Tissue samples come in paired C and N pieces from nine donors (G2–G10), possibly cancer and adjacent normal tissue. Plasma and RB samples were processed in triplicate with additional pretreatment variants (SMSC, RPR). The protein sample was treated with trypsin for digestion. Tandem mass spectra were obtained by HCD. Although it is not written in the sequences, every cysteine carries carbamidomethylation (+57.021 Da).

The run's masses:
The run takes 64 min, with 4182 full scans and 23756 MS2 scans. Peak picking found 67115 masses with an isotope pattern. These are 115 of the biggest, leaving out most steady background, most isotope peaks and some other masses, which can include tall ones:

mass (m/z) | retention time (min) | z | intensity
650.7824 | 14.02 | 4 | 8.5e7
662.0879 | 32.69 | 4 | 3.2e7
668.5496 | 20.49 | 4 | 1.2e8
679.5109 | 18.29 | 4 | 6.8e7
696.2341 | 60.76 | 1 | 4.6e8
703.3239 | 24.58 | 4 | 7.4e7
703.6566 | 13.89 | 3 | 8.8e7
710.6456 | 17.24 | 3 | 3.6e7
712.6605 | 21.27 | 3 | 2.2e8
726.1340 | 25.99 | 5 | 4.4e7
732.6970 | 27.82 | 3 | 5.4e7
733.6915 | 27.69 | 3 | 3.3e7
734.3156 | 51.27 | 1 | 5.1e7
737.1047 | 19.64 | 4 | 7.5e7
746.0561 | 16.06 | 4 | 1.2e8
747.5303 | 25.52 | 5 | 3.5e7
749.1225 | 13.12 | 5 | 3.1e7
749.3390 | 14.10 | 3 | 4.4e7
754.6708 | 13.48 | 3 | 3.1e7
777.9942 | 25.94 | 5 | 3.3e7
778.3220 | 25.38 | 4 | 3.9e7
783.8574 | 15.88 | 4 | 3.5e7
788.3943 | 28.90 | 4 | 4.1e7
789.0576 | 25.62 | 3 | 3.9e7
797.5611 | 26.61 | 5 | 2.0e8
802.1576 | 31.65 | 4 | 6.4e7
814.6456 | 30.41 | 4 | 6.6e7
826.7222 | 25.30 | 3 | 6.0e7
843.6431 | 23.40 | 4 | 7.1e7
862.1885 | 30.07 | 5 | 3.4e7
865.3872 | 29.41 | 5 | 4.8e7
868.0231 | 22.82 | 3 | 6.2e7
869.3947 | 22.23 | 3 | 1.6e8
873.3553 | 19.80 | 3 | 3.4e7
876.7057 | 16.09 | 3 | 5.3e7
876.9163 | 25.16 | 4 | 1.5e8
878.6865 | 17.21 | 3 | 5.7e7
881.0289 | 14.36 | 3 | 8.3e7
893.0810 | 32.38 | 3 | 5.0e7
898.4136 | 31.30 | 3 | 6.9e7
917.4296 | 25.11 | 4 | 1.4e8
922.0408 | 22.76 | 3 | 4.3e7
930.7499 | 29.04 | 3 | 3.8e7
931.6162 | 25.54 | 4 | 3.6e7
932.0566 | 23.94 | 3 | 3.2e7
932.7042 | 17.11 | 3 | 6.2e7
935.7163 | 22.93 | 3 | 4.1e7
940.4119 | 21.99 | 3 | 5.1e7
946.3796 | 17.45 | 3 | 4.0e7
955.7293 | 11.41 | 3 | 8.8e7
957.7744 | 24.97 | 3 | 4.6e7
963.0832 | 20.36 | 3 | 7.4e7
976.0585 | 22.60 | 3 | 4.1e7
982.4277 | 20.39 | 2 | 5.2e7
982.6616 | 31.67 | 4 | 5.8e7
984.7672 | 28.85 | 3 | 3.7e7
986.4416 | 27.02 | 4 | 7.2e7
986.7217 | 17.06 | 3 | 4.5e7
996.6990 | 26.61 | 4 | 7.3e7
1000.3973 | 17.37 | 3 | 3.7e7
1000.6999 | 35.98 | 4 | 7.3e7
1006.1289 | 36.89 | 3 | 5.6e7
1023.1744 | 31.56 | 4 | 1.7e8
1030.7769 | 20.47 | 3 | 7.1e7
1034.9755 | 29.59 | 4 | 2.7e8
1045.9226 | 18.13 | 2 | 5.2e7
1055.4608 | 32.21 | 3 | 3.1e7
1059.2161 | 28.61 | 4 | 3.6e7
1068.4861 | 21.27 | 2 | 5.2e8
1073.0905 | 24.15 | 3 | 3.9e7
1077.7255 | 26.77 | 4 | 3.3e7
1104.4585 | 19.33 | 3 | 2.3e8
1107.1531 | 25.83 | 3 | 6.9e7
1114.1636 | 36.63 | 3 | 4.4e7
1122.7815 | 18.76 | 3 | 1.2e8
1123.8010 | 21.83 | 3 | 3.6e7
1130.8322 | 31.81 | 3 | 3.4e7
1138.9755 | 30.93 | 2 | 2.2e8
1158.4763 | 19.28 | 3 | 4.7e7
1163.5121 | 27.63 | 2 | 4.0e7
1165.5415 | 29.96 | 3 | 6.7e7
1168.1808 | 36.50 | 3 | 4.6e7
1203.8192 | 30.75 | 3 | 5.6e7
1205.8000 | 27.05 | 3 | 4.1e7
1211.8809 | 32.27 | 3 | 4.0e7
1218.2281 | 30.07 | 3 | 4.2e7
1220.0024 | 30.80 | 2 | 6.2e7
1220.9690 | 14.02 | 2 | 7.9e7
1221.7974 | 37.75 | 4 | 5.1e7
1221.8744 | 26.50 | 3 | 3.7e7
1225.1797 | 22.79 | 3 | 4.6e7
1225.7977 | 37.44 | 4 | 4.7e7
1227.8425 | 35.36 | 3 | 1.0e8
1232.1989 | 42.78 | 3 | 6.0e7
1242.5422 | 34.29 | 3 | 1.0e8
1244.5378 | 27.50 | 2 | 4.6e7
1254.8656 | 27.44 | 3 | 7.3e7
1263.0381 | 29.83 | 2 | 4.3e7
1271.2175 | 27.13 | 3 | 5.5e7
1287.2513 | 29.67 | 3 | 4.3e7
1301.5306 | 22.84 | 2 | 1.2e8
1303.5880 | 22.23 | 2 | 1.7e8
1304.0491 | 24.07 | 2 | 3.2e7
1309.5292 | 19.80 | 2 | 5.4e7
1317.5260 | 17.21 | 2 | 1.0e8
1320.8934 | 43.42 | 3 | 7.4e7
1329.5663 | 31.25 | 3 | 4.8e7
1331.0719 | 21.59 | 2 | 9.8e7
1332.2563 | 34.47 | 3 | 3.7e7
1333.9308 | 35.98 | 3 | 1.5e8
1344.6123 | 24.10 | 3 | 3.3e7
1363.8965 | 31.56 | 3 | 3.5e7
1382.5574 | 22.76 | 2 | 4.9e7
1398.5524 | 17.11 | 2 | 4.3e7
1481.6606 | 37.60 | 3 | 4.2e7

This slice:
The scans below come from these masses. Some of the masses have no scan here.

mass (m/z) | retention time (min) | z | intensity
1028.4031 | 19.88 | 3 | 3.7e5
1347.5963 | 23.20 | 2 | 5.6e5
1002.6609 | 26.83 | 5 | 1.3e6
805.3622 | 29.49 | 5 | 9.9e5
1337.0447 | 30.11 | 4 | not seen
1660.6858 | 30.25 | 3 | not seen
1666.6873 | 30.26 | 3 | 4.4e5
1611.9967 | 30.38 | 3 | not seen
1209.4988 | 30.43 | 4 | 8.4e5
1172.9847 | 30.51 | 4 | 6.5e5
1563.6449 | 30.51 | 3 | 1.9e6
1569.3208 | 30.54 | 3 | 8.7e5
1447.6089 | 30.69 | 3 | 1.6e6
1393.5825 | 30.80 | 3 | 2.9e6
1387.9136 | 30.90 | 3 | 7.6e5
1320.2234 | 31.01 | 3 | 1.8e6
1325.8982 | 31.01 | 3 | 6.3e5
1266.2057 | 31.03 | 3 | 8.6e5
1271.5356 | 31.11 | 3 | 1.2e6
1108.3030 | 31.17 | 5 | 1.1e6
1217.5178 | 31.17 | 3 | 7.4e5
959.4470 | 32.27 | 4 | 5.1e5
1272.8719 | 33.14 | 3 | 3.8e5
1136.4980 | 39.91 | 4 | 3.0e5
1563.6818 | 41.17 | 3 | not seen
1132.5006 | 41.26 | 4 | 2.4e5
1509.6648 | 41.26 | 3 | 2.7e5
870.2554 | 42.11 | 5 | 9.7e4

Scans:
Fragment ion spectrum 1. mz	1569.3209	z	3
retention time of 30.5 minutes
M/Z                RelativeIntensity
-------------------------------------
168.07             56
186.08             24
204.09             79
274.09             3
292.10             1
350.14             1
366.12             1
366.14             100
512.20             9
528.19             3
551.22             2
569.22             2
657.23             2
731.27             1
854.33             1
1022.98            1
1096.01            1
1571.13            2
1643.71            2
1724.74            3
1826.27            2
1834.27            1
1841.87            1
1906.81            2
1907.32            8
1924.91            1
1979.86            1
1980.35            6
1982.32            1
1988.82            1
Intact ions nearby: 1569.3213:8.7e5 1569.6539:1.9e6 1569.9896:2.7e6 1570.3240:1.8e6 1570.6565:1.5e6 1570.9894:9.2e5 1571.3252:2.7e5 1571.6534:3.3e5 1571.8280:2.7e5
Assignment: unidentified

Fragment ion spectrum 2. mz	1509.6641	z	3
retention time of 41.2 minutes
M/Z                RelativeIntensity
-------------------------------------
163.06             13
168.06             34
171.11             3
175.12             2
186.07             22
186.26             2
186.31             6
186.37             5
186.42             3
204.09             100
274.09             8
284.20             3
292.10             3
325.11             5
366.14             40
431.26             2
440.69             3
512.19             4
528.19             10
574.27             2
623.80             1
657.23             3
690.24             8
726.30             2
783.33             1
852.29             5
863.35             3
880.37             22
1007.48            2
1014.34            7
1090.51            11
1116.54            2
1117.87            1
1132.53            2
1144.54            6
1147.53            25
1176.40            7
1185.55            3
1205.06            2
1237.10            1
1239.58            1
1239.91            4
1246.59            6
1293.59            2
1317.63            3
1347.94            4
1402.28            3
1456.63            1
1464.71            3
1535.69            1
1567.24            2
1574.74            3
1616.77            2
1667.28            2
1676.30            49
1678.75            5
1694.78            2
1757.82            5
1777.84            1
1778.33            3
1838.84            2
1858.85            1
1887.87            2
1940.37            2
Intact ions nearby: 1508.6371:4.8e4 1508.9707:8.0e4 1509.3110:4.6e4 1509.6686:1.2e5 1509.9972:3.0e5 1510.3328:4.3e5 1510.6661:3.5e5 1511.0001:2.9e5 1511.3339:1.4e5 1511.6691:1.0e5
Assignment: AVIFFGDQEHPNVTEFAVGPLPGPCYMR, glycosylated (about 1378 Da of glycan, composition uncertain)
Probability correct: 90%
Other possibilities: n/a
Interpreted peaks: oxonium HexNAc-2H2O 168.06 | b2 171.11 | y1 175.12 | oxonium HexNAc-H2O 186.07 | oxonium HexNAc 204.09 | b3 284.20 | oxonium HexHexNAc 366.14 | b4 431.26 | y7++ 440.69 | oxonium Hex2HexNAc 528.19 | y10++ 574.27 | y11++ 623.80 | y5 726.30 | y6 783.33 | y7-NH3 863.35 | y7 880.37 | b9 1007.48 | y9 1090.51 | a10 1116.54 | Y1+++ 1117.87 | b10 1144.54 | y10 1147.53 | Y2+++ 1185.55 | y11 1246.59 | Y4+++ 1293.59 | y12 1317.63 | y13 1464.71 | Y0++ 1574.74 | Y1++ 1676.30 | y15 1694.78 | Y2++ 1777.84 | Y2++ iso1 1778.33 | Y3++ 1858.85

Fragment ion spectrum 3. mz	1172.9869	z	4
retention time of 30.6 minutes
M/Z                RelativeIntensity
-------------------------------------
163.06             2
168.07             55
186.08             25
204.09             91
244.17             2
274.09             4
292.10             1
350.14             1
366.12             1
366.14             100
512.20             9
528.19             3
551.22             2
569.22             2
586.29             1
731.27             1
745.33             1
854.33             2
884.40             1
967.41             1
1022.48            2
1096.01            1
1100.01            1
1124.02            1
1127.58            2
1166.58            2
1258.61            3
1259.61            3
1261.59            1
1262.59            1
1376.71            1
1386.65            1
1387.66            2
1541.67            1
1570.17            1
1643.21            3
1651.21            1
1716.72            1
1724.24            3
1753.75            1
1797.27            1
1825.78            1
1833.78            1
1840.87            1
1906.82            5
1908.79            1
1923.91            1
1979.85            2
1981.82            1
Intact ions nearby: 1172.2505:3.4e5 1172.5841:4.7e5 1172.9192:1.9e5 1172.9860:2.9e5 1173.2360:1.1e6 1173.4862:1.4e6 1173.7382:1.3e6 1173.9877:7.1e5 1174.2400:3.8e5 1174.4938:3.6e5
Assignment: YLPVNSSLLTSDCSER carrying about 2848 Da of N-glycan of unsettled composition
Probability correct: 90%
Other possibilities: n/a
Interpreted peaks: oxonium HexNAc-2H2O 168.07 | oxonium HexNAc-H2O 186.08 | oxonium HexNAc 204.09 | oxonium HexHexNAc 366.14 | oxonium HexHexNAcFuc 512.20 | oxonium Hex2HexNAc 528.19 | y4 551.22 | y7 854.33 | y8 967.41 | Y1++ 1022.48 | Y2++ 1124.02 | Y0 1840.87

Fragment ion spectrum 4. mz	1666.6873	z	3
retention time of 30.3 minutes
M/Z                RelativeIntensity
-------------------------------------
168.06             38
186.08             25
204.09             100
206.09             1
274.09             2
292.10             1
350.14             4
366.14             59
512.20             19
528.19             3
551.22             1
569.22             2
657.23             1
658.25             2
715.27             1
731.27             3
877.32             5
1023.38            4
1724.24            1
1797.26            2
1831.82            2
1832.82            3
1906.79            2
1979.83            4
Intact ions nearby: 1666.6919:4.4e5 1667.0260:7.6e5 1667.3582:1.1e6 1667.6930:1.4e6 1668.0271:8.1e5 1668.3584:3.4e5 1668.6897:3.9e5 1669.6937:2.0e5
Assignment: not identified

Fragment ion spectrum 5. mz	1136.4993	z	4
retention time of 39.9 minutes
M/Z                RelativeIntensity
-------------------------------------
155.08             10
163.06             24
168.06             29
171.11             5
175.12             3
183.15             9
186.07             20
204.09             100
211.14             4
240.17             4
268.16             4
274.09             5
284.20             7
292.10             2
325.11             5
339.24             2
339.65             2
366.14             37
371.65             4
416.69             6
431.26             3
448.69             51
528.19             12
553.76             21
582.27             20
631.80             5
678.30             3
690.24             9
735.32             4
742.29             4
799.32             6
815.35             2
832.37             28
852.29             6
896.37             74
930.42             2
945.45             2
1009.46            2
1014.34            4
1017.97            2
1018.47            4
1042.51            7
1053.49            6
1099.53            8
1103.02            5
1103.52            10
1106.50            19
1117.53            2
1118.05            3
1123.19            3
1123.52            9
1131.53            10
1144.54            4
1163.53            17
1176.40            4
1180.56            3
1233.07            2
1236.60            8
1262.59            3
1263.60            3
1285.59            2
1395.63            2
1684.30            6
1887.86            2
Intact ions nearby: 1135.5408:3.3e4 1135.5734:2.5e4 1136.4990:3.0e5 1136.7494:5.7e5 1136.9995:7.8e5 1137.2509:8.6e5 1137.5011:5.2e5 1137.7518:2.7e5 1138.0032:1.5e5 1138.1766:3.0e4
Assignment: unidentified

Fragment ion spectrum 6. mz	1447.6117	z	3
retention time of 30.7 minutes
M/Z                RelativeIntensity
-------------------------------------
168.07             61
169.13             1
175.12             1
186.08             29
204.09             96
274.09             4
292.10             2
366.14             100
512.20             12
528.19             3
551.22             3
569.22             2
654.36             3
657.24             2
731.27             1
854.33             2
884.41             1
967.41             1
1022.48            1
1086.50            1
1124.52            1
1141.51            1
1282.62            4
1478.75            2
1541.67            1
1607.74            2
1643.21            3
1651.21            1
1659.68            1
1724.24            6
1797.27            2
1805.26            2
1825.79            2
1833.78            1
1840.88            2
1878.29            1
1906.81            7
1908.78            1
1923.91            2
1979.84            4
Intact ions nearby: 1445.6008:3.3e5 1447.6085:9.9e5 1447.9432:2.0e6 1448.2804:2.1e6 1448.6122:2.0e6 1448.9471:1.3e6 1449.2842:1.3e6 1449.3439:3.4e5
Assignment: YLPVNSSLLTSDCSER plus an N-glycan near 2499 Da; its composition is open, taking the precursor as the M+1 isotope peak
Probability correct: 90%
Other possibilities: n/a
Interpreted peaks: oxonium HexNAc-2H2O 168.07 | y1 175.12 | oxonium HexNAc-H2O 186.08 | oxonium HexNAc 204.09 | oxonium HexHexNAc 366.14 | oxonium HexHexNAcFuc 512.20 | oxonium Hex2HexNAc 528.19 | y4 551.22 | y7 854.33 | y8 967.41 | Y1++ 1022.48 | Y0 1840.88

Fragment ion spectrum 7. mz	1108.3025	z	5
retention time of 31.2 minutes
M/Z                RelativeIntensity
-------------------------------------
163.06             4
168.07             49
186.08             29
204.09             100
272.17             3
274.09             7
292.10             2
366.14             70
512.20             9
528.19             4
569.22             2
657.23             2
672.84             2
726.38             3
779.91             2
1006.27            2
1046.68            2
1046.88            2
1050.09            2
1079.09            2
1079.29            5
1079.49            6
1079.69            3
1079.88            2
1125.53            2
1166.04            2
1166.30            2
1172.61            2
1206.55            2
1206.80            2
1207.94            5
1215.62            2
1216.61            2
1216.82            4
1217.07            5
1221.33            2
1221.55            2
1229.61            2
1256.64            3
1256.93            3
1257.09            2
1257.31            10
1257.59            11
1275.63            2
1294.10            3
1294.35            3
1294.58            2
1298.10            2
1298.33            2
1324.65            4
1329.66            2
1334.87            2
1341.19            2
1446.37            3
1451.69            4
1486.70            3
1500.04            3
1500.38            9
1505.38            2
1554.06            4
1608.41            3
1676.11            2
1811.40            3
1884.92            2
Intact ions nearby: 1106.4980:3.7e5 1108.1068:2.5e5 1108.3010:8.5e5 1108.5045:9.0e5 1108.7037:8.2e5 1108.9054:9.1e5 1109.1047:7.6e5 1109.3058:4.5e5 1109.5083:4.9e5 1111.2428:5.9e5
Assignment: unidentified

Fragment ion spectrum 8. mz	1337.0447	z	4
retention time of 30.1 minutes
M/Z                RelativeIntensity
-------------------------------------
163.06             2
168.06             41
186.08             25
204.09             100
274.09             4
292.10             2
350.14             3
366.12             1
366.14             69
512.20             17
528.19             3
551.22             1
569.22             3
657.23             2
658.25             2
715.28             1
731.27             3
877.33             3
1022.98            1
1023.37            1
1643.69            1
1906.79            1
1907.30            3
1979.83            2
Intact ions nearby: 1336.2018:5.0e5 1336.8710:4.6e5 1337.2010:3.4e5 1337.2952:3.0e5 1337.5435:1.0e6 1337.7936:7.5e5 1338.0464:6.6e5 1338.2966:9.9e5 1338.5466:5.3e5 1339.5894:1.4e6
Assignment: no peptide assigned

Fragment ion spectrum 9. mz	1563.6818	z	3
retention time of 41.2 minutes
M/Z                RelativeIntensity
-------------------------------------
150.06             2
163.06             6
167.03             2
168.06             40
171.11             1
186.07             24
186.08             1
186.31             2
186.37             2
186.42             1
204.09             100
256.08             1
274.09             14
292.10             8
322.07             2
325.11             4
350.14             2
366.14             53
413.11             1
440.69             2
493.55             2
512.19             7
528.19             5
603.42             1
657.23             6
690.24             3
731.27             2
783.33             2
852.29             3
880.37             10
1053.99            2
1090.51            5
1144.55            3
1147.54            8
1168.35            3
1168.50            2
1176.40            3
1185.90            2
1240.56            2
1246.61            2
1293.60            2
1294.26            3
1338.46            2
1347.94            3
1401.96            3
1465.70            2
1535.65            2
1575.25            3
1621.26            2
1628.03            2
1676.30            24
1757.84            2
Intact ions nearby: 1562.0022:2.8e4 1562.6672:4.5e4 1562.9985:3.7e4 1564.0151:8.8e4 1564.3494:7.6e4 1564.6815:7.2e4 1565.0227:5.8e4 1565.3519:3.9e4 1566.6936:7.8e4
Assignment: AVIFFGDQEHPNVTEFAVGPLPGPCYMR carrying about 1541 Da of N-glycan of unsettled composition
Probability correct: 90%
Other possibilities: n/a
Interpreted peaks: oxonium HexNAc-2H2O 168.06 | b2 171.11 | oxonium HexNAc-H2O 186.07 | oxonium HexNAc 204.09 | oxonium HexHexNAc 366.14 | y7++ 440.69 | oxonium Hex2HexNAc 528.19 | y6 783.33 | y7 880.37 | y9 1090.51 | b10 1144.55 | y10 1147.54 | y11 1246.61 | Y4+++ 1293.60 | Y1++ 1676.30

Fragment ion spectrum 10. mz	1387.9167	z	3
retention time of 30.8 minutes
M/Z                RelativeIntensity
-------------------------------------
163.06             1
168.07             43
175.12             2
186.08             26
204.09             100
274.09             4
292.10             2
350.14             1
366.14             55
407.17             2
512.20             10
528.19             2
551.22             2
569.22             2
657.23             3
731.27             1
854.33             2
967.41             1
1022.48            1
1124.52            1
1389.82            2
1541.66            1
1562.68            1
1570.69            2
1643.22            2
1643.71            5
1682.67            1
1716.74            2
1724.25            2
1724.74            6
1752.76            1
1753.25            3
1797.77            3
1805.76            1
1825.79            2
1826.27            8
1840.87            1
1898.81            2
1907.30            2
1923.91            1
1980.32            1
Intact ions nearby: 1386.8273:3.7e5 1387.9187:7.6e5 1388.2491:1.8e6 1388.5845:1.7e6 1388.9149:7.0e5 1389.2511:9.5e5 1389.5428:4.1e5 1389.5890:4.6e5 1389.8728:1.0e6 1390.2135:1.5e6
Assignment: YLPVNSSLLTSDCSER carrying about 2321 Da of N-glycan of unsettled composition
Probability correct: 90%
Other possibilities: n/a
Interpreted peaks: oxonium HexNAc-2H2O 168.07 | y1 175.12 | oxonium HexNAc-H2O 186.08 | oxonium HexNAc 204.09 | oxonium HexHexNAc 366.14 | oxonium HexHexNAcFuc 512.20 | oxonium Hex2HexNAc 528.19 | y4 551.22 | y7 854.33 | y8 967.41 | Y1++ 1022.48 | Y0 1840.87

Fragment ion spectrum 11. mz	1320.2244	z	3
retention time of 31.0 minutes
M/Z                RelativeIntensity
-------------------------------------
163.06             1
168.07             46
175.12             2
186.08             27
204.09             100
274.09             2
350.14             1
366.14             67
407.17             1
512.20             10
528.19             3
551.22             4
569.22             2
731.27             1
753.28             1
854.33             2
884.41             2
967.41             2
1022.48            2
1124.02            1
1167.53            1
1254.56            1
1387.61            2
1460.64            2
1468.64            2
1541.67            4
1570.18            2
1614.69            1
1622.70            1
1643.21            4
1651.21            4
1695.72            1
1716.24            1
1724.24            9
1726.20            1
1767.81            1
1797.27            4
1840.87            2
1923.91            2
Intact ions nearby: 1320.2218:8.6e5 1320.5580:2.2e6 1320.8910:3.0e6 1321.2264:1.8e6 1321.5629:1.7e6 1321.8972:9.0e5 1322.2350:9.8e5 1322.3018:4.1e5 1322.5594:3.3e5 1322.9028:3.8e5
Assignment: YLPVNSSLLTSDCSER with an N-glycan of about 2118 Da, composition not settled
Probability correct: 90%
Other possibilities: n/a
Interpreted peaks: oxonium HexNAc-2H2O 168.07 | y1 175.12 | oxonium HexNAc-H2O 186.08 | oxonium HexNAc 204.09 | oxonium HexHexNAc 366.14 | oxonium HexHexNAcFuc 512.20 | oxonium Hex2HexNAc 528.19 | y4 551.22 | y6 753.28 | y7 854.33 | y8 967.41 | Y1++ 1022.48 | Y2++ 1124.02 | y10 1167.53 | y11 1254.56 | Y0 1840.87

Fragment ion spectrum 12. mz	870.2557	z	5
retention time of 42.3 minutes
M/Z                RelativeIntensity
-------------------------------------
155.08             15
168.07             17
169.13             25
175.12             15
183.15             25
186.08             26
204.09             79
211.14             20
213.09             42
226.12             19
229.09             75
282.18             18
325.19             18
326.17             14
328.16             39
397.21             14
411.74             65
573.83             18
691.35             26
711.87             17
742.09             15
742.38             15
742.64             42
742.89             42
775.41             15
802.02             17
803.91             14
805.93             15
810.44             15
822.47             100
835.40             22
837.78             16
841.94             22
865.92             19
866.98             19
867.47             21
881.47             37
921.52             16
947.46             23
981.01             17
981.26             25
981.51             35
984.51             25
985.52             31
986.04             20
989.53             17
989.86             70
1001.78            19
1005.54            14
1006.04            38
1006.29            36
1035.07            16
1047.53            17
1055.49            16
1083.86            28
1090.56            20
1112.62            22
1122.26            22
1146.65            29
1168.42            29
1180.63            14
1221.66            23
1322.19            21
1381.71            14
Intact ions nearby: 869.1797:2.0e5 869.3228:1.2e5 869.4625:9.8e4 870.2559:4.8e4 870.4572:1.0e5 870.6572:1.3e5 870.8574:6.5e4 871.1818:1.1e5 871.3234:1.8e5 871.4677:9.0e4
Assignment: NNVVSVNKEPVAEPDIMATN(+0.98)GVVHVITNVLQPPANRPQER
Probability correct: 75%
Other possibilities: n/a
Interpreted peaks: y1 175.12 | b2 229.09 | EPV internal 326.17 | b3 328.16 | EPVA internal 397.21 | y20+++ 742.09 | y14++ 810.44 | y23+++ 837.78 | y15++ 866.98 | y24+++ 881.47 | b9 984.51 | y27+++ 989.86 | y9-NH3 1047.53 | y20++ 1112.62 | b11 1180.63

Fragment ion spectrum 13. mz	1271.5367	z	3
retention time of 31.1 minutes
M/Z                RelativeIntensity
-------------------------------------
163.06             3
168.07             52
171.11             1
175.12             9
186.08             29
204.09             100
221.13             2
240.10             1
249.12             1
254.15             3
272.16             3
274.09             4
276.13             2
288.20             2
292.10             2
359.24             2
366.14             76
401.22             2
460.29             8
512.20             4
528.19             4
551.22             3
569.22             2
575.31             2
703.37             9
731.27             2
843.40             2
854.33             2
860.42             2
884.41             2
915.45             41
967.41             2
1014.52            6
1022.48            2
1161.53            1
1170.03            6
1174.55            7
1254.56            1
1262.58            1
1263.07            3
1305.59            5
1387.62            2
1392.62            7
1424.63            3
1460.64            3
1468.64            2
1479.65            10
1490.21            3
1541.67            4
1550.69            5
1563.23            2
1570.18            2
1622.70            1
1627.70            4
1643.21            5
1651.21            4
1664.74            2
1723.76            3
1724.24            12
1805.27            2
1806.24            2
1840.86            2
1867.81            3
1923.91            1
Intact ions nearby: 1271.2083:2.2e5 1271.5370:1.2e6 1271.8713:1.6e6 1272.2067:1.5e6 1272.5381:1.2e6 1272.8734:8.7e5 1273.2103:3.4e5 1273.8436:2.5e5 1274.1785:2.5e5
Assignment: YLPVNSSLLTSDCSER, glycosylated (about 1972 Da of glycan, composition uncertain)
Probability correct: 90%
Other possibilities: n/a
Interpreted peaks: oxonium HexNAc-2H2O 168.07 | y1 175.12 | oxonium HexNAc-H2O 186.08 | oxonium HexNAc 204.09 | oxonium HexHexNAc 366.14 | oxonium HexHexNAcFuc 512.20 | oxonium Hex2HexNAc 528.19 | y4 551.22 | y7 854.33 | y8 967.41 | Y1++ 1022.48 | y11 1254.56 | Y0 1840.86

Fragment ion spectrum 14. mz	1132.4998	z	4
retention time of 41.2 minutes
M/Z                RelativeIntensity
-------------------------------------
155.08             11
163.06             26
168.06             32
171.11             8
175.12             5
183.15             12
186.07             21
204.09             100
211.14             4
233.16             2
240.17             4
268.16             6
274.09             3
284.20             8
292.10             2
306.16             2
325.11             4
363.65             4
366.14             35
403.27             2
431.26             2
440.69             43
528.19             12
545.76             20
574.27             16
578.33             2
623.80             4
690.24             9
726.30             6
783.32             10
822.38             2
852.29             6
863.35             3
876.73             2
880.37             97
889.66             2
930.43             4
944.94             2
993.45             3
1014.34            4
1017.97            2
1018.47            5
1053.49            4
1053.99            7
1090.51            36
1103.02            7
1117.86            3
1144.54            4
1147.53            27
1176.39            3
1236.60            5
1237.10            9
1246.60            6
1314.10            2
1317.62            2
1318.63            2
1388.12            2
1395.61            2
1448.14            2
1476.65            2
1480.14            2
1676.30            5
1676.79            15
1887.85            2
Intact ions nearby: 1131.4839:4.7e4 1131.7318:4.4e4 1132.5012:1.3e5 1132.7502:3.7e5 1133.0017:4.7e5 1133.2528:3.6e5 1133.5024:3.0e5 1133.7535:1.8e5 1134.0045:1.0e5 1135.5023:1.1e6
Assignment: no peptide assigned

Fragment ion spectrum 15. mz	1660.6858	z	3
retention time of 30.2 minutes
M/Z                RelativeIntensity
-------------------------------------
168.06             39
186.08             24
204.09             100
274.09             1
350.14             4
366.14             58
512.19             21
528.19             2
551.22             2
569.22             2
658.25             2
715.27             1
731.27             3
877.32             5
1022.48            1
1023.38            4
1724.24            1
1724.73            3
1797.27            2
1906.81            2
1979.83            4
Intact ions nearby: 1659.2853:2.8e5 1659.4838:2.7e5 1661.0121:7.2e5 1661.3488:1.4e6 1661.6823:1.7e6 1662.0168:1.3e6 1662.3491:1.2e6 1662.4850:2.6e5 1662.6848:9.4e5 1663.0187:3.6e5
Assignment: no reliable match

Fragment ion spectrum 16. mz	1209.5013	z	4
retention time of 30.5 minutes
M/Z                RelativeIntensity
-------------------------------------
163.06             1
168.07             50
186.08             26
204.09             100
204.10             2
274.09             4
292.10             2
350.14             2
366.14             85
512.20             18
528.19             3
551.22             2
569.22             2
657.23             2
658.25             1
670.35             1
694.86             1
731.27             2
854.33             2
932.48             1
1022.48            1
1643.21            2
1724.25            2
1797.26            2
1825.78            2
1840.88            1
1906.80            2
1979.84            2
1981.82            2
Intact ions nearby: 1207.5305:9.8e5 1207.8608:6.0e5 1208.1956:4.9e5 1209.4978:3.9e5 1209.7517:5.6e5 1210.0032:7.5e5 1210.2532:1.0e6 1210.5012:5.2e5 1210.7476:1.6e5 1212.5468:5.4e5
Assignment: none found

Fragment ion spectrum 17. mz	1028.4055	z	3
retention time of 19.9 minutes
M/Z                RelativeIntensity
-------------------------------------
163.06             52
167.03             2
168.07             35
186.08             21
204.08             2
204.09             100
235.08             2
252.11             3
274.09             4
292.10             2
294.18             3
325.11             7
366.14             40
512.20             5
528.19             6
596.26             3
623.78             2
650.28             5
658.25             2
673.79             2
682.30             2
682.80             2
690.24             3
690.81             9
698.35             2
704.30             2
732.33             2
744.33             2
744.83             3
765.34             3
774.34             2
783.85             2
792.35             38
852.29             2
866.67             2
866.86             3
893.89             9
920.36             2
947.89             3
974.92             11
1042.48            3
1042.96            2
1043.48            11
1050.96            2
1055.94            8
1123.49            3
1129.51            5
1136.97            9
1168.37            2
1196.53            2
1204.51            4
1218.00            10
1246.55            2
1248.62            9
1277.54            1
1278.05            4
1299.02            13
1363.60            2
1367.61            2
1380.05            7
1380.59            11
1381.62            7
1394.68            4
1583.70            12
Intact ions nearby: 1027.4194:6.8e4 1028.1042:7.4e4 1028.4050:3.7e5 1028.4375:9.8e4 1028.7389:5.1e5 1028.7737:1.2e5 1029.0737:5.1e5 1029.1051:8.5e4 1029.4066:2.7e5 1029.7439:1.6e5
Assignment: NHSSQEFQEFK, glycosylated (about 1703 Da of glycan, composition uncertain)
Probability correct: 90%
Other possibilities: n/a
Interpreted peaks: oxonium HexNAc-2H2O 168.07 | oxonium HexNAc-H2O 186.08 | oxonium HexNAc 204.09 | b2-NH3 235.08 | b2 252.11 | y2 294.18 | oxonium HexHexNAc 366.14 | oxonium Hex2HexNAc 528.19 | Y2+++ 596.26 | Y3+++ 650.28 | Y0++ 690.81 | y5 698.35 | Y4+++ 704.30 | Y1++ 792.35 | Y2++ 893.89 | Y3++ 974.92 | y8 1042.48 | Y4++ 1055.94 | y9 1129.51 | Y5++ 1136.97 | Y1 1583.70

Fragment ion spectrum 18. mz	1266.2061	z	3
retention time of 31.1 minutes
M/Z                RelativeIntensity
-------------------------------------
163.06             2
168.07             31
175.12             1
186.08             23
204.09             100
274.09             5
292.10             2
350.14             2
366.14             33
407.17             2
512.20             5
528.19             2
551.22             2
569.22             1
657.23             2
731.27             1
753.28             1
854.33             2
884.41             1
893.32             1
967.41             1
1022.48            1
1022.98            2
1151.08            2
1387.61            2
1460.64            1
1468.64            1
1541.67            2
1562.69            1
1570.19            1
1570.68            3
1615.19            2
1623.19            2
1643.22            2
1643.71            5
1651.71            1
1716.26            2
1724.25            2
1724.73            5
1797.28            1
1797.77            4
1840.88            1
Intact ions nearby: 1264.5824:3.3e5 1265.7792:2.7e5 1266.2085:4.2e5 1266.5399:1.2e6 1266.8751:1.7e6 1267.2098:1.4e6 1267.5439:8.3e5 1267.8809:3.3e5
Assignment: YLPVNSSLLTSDCSER carrying about 1956 Da of N-glycan of unsettled composition
Probability correct: 90%
Other possibilities: n/a
Interpreted peaks: oxonium HexNAc-2H2O 168.07 | y1 175.12 | oxonium HexNAc-H2O 186.08 | oxonium HexNAc 204.09 | oxonium HexHexNAc 366.14 | oxonium HexHexNAcFuc 512.20 | oxonium Hex2HexNAc 528.19 | y4 551.22 | y6 753.28 | y7 854.33 | y8 967.41 | Y1++ 1022.48 | Y1++ iso1 1022.98 | Y0 1840.88

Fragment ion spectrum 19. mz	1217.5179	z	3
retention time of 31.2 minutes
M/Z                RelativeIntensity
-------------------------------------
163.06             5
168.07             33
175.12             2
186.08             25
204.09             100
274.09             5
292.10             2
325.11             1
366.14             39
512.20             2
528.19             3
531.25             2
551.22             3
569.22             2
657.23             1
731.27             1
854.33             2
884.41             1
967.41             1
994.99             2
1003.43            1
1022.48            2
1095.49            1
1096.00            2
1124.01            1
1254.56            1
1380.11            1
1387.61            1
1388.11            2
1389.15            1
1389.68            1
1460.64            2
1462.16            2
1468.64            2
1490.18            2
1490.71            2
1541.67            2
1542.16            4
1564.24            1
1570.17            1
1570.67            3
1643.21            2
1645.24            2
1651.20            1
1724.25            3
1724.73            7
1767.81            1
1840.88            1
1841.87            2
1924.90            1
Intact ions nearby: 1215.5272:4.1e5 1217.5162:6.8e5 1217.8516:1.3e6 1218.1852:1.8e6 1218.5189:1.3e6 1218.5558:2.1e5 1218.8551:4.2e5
Assignment: YLPVNSSLLTSDCSER carrying about 1810 Da of N-glycan of unsettled composition
Probability correct: 90%
Other possibilities: n/a
Interpreted peaks: oxonium HexNAc-2H2O 168.07 | y1 175.12 | oxonium HexNAc-H2O 186.08 | oxonium HexNAc 204.09 | y5-NH3++ 325.11 | oxonium HexHexNAc 366.14 | oxonium HexHexNAcFuc 512.20 | oxonium Hex2HexNAc 528.19 | y4 551.22 | y7 854.33 | y8 967.41 | Y1++ 1022.48 | Y2++ 1124.01 | y11 1254.56 | Y0 1840.88 | Y0 iso1 1841.87

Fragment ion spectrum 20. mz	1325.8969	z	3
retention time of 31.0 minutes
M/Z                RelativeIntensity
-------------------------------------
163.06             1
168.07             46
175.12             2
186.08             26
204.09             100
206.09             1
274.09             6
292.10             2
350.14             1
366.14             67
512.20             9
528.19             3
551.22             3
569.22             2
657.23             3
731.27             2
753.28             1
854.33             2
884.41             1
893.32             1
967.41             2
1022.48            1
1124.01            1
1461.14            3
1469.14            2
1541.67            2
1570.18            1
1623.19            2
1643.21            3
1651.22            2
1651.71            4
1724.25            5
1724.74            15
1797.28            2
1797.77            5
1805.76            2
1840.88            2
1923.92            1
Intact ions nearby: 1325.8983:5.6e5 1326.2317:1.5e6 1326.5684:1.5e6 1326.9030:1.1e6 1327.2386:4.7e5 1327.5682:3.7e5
Assignment: YLPVNSSLLTSDCSER, glycosylated (about 2134 Da of glycan, composition uncertain), taking the precursor as the M+1 isotope peak
Probability correct: 90%
Other possibilities: n/a
Interpreted peaks: oxonium HexNAc-2H2O 168.07 | y1 175.12 | oxonium HexNAc-H2O 186.08 | oxonium HexNAc 204.09 | oxonium HexHexNAc 366.14 | oxonium HexHexNAcFuc 512.20 | oxonium Hex2HexNAc 528.19 | y4 551.22 | y6 753.28 | y7 854.33 | y8 967.41 | Y1++ 1022.48 | Y2++ 1124.01 | Y0 1840.88

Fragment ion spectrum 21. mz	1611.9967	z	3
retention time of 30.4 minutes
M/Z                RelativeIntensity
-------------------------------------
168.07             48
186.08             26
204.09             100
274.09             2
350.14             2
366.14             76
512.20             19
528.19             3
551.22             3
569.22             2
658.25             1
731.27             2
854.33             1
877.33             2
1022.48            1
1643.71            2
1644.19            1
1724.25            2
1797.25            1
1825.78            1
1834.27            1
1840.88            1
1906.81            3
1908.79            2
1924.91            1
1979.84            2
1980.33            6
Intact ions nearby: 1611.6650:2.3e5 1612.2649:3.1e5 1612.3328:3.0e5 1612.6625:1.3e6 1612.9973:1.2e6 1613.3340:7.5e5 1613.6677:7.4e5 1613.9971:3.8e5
Assignment: unknown

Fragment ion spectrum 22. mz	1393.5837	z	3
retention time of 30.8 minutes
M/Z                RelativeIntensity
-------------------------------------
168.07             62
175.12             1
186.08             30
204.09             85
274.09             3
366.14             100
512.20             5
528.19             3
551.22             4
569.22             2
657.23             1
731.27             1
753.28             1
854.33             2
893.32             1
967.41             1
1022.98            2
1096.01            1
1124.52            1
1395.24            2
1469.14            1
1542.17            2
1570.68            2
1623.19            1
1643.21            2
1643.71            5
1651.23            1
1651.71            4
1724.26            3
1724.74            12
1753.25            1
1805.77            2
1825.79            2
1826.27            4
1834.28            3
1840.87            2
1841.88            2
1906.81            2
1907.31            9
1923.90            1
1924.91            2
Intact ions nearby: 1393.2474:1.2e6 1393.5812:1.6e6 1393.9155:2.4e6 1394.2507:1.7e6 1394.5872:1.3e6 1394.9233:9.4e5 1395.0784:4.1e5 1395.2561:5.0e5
Assignment: unknown

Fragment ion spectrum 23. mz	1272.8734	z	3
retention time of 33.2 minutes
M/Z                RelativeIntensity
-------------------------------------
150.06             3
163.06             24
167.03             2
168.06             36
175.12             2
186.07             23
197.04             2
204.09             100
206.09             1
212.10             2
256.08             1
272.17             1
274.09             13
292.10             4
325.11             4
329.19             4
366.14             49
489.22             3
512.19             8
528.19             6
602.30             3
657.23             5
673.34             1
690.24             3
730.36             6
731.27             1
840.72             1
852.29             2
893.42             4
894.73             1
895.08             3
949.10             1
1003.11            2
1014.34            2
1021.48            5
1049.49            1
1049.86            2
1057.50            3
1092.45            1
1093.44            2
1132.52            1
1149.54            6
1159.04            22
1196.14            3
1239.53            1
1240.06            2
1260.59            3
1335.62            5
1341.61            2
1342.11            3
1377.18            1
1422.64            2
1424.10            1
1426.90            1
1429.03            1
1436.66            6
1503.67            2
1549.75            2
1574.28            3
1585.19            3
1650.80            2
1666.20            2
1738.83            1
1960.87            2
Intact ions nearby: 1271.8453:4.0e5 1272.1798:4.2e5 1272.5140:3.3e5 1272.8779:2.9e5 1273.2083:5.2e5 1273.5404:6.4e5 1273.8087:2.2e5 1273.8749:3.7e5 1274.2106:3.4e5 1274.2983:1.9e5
Assignment: VYNSTLTWQQYGALCGPR plus an N-glycan near 1703 Da; its composition is open
Probability correct: 90%
Other possibilities: n/a
Interpreted peaks: oxonium HexNAc-2H2O 168.06 | y1 175.12 | oxonium HexNAc-H2O 186.07 | oxonium HexNAc 204.09 | y2 272.17 | y3 329.19 | oxonium HexHexNAc 366.14 | y4 489.22 | oxonium Hex2HexNAc 528.19 | y5 602.30 | y6 673.34 | y7 730.36 | Y2+++ 840.72 | y8 893.42 | Y3+++ 894.73 | y9 1021.48 | Y0++ 1057.50 | y10-NH3 1132.52 | y10 1149.54 | Y1++ 1159.04 | Y2++ 1260.59 | y11 1335.62 | Y3++ 1341.61 | Y3++ iso1 1342.11 | Y4++ 1422.64 | y12 1436.66 | Y5++ 1503.67 | y13 1549.75 | y14 1650.80

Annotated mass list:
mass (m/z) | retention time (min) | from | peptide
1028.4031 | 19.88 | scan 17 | NHSSQEFQEFK plus an N-glycan near 1703 Da; its composition is open
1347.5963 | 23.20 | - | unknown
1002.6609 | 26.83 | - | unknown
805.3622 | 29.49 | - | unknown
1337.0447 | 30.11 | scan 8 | unknown
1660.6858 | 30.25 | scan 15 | unknown
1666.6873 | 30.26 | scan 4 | unknown
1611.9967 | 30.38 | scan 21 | unknown
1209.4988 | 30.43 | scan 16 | unknown
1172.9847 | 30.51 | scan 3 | YLPVNSSLLTSDCSER with an N-glycan of about 2848 Da, composition not settled
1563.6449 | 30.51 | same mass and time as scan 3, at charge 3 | YLPVNSSLLTSDCSER plus an N-glycan near 2848 Da; its composition is open
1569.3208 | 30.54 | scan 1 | unknown
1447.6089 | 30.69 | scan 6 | YLPVNSSLLTSDCSER plus an N-glycan near 2499 Da; its composition is open, taking the precursor as the M+1 isotope peak
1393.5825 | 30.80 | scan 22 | unknown
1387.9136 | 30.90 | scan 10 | YLPVNSSLLTSDCSER plus an N-glycan near 2321 Da; its composition is open
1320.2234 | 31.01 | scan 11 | YLPVNSSLLTSDCSER with an N-glycan of about 2118 Da, composition not settled
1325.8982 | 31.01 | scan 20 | YLPVNSSLLTSDCSER with an N-glycan of about 2134 Da, composition not settled, taking the precursor as the M+1 isotope peak
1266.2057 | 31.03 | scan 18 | YLPVNSSLLTSDCSER with an N-glycan of about 1956 Da, composition not settled
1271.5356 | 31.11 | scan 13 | YLPVNSSLLTSDCSER plus an N-glycan near 1972 Da; its composition is open
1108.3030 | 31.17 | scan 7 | unknown
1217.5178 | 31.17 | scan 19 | YLPVNSSLLTSDCSER with an N-glycan of about 1810 Da, composition not settled
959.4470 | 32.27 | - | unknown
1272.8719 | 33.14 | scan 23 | VYNSTLTWQQYGALCGPR carrying about 1703 Da of N-glycan of unsettled composition
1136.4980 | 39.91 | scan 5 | unknown
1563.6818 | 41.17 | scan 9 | AVIFFGDQEHPNVTEFAVGPLPGPCYMR with an N-glycan of about 1541 Da, composition not settled
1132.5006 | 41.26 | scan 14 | unknown
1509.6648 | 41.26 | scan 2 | AVIFFGDQEHPNVTEFAVGPLPGPCYMR plus an N-glycan near 1378 Da; its composition is open
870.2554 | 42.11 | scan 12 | NNVVSVNKEPVAEPDIMATN(+0.98)GVVHVITNVLQPPANRPQER (uncertain)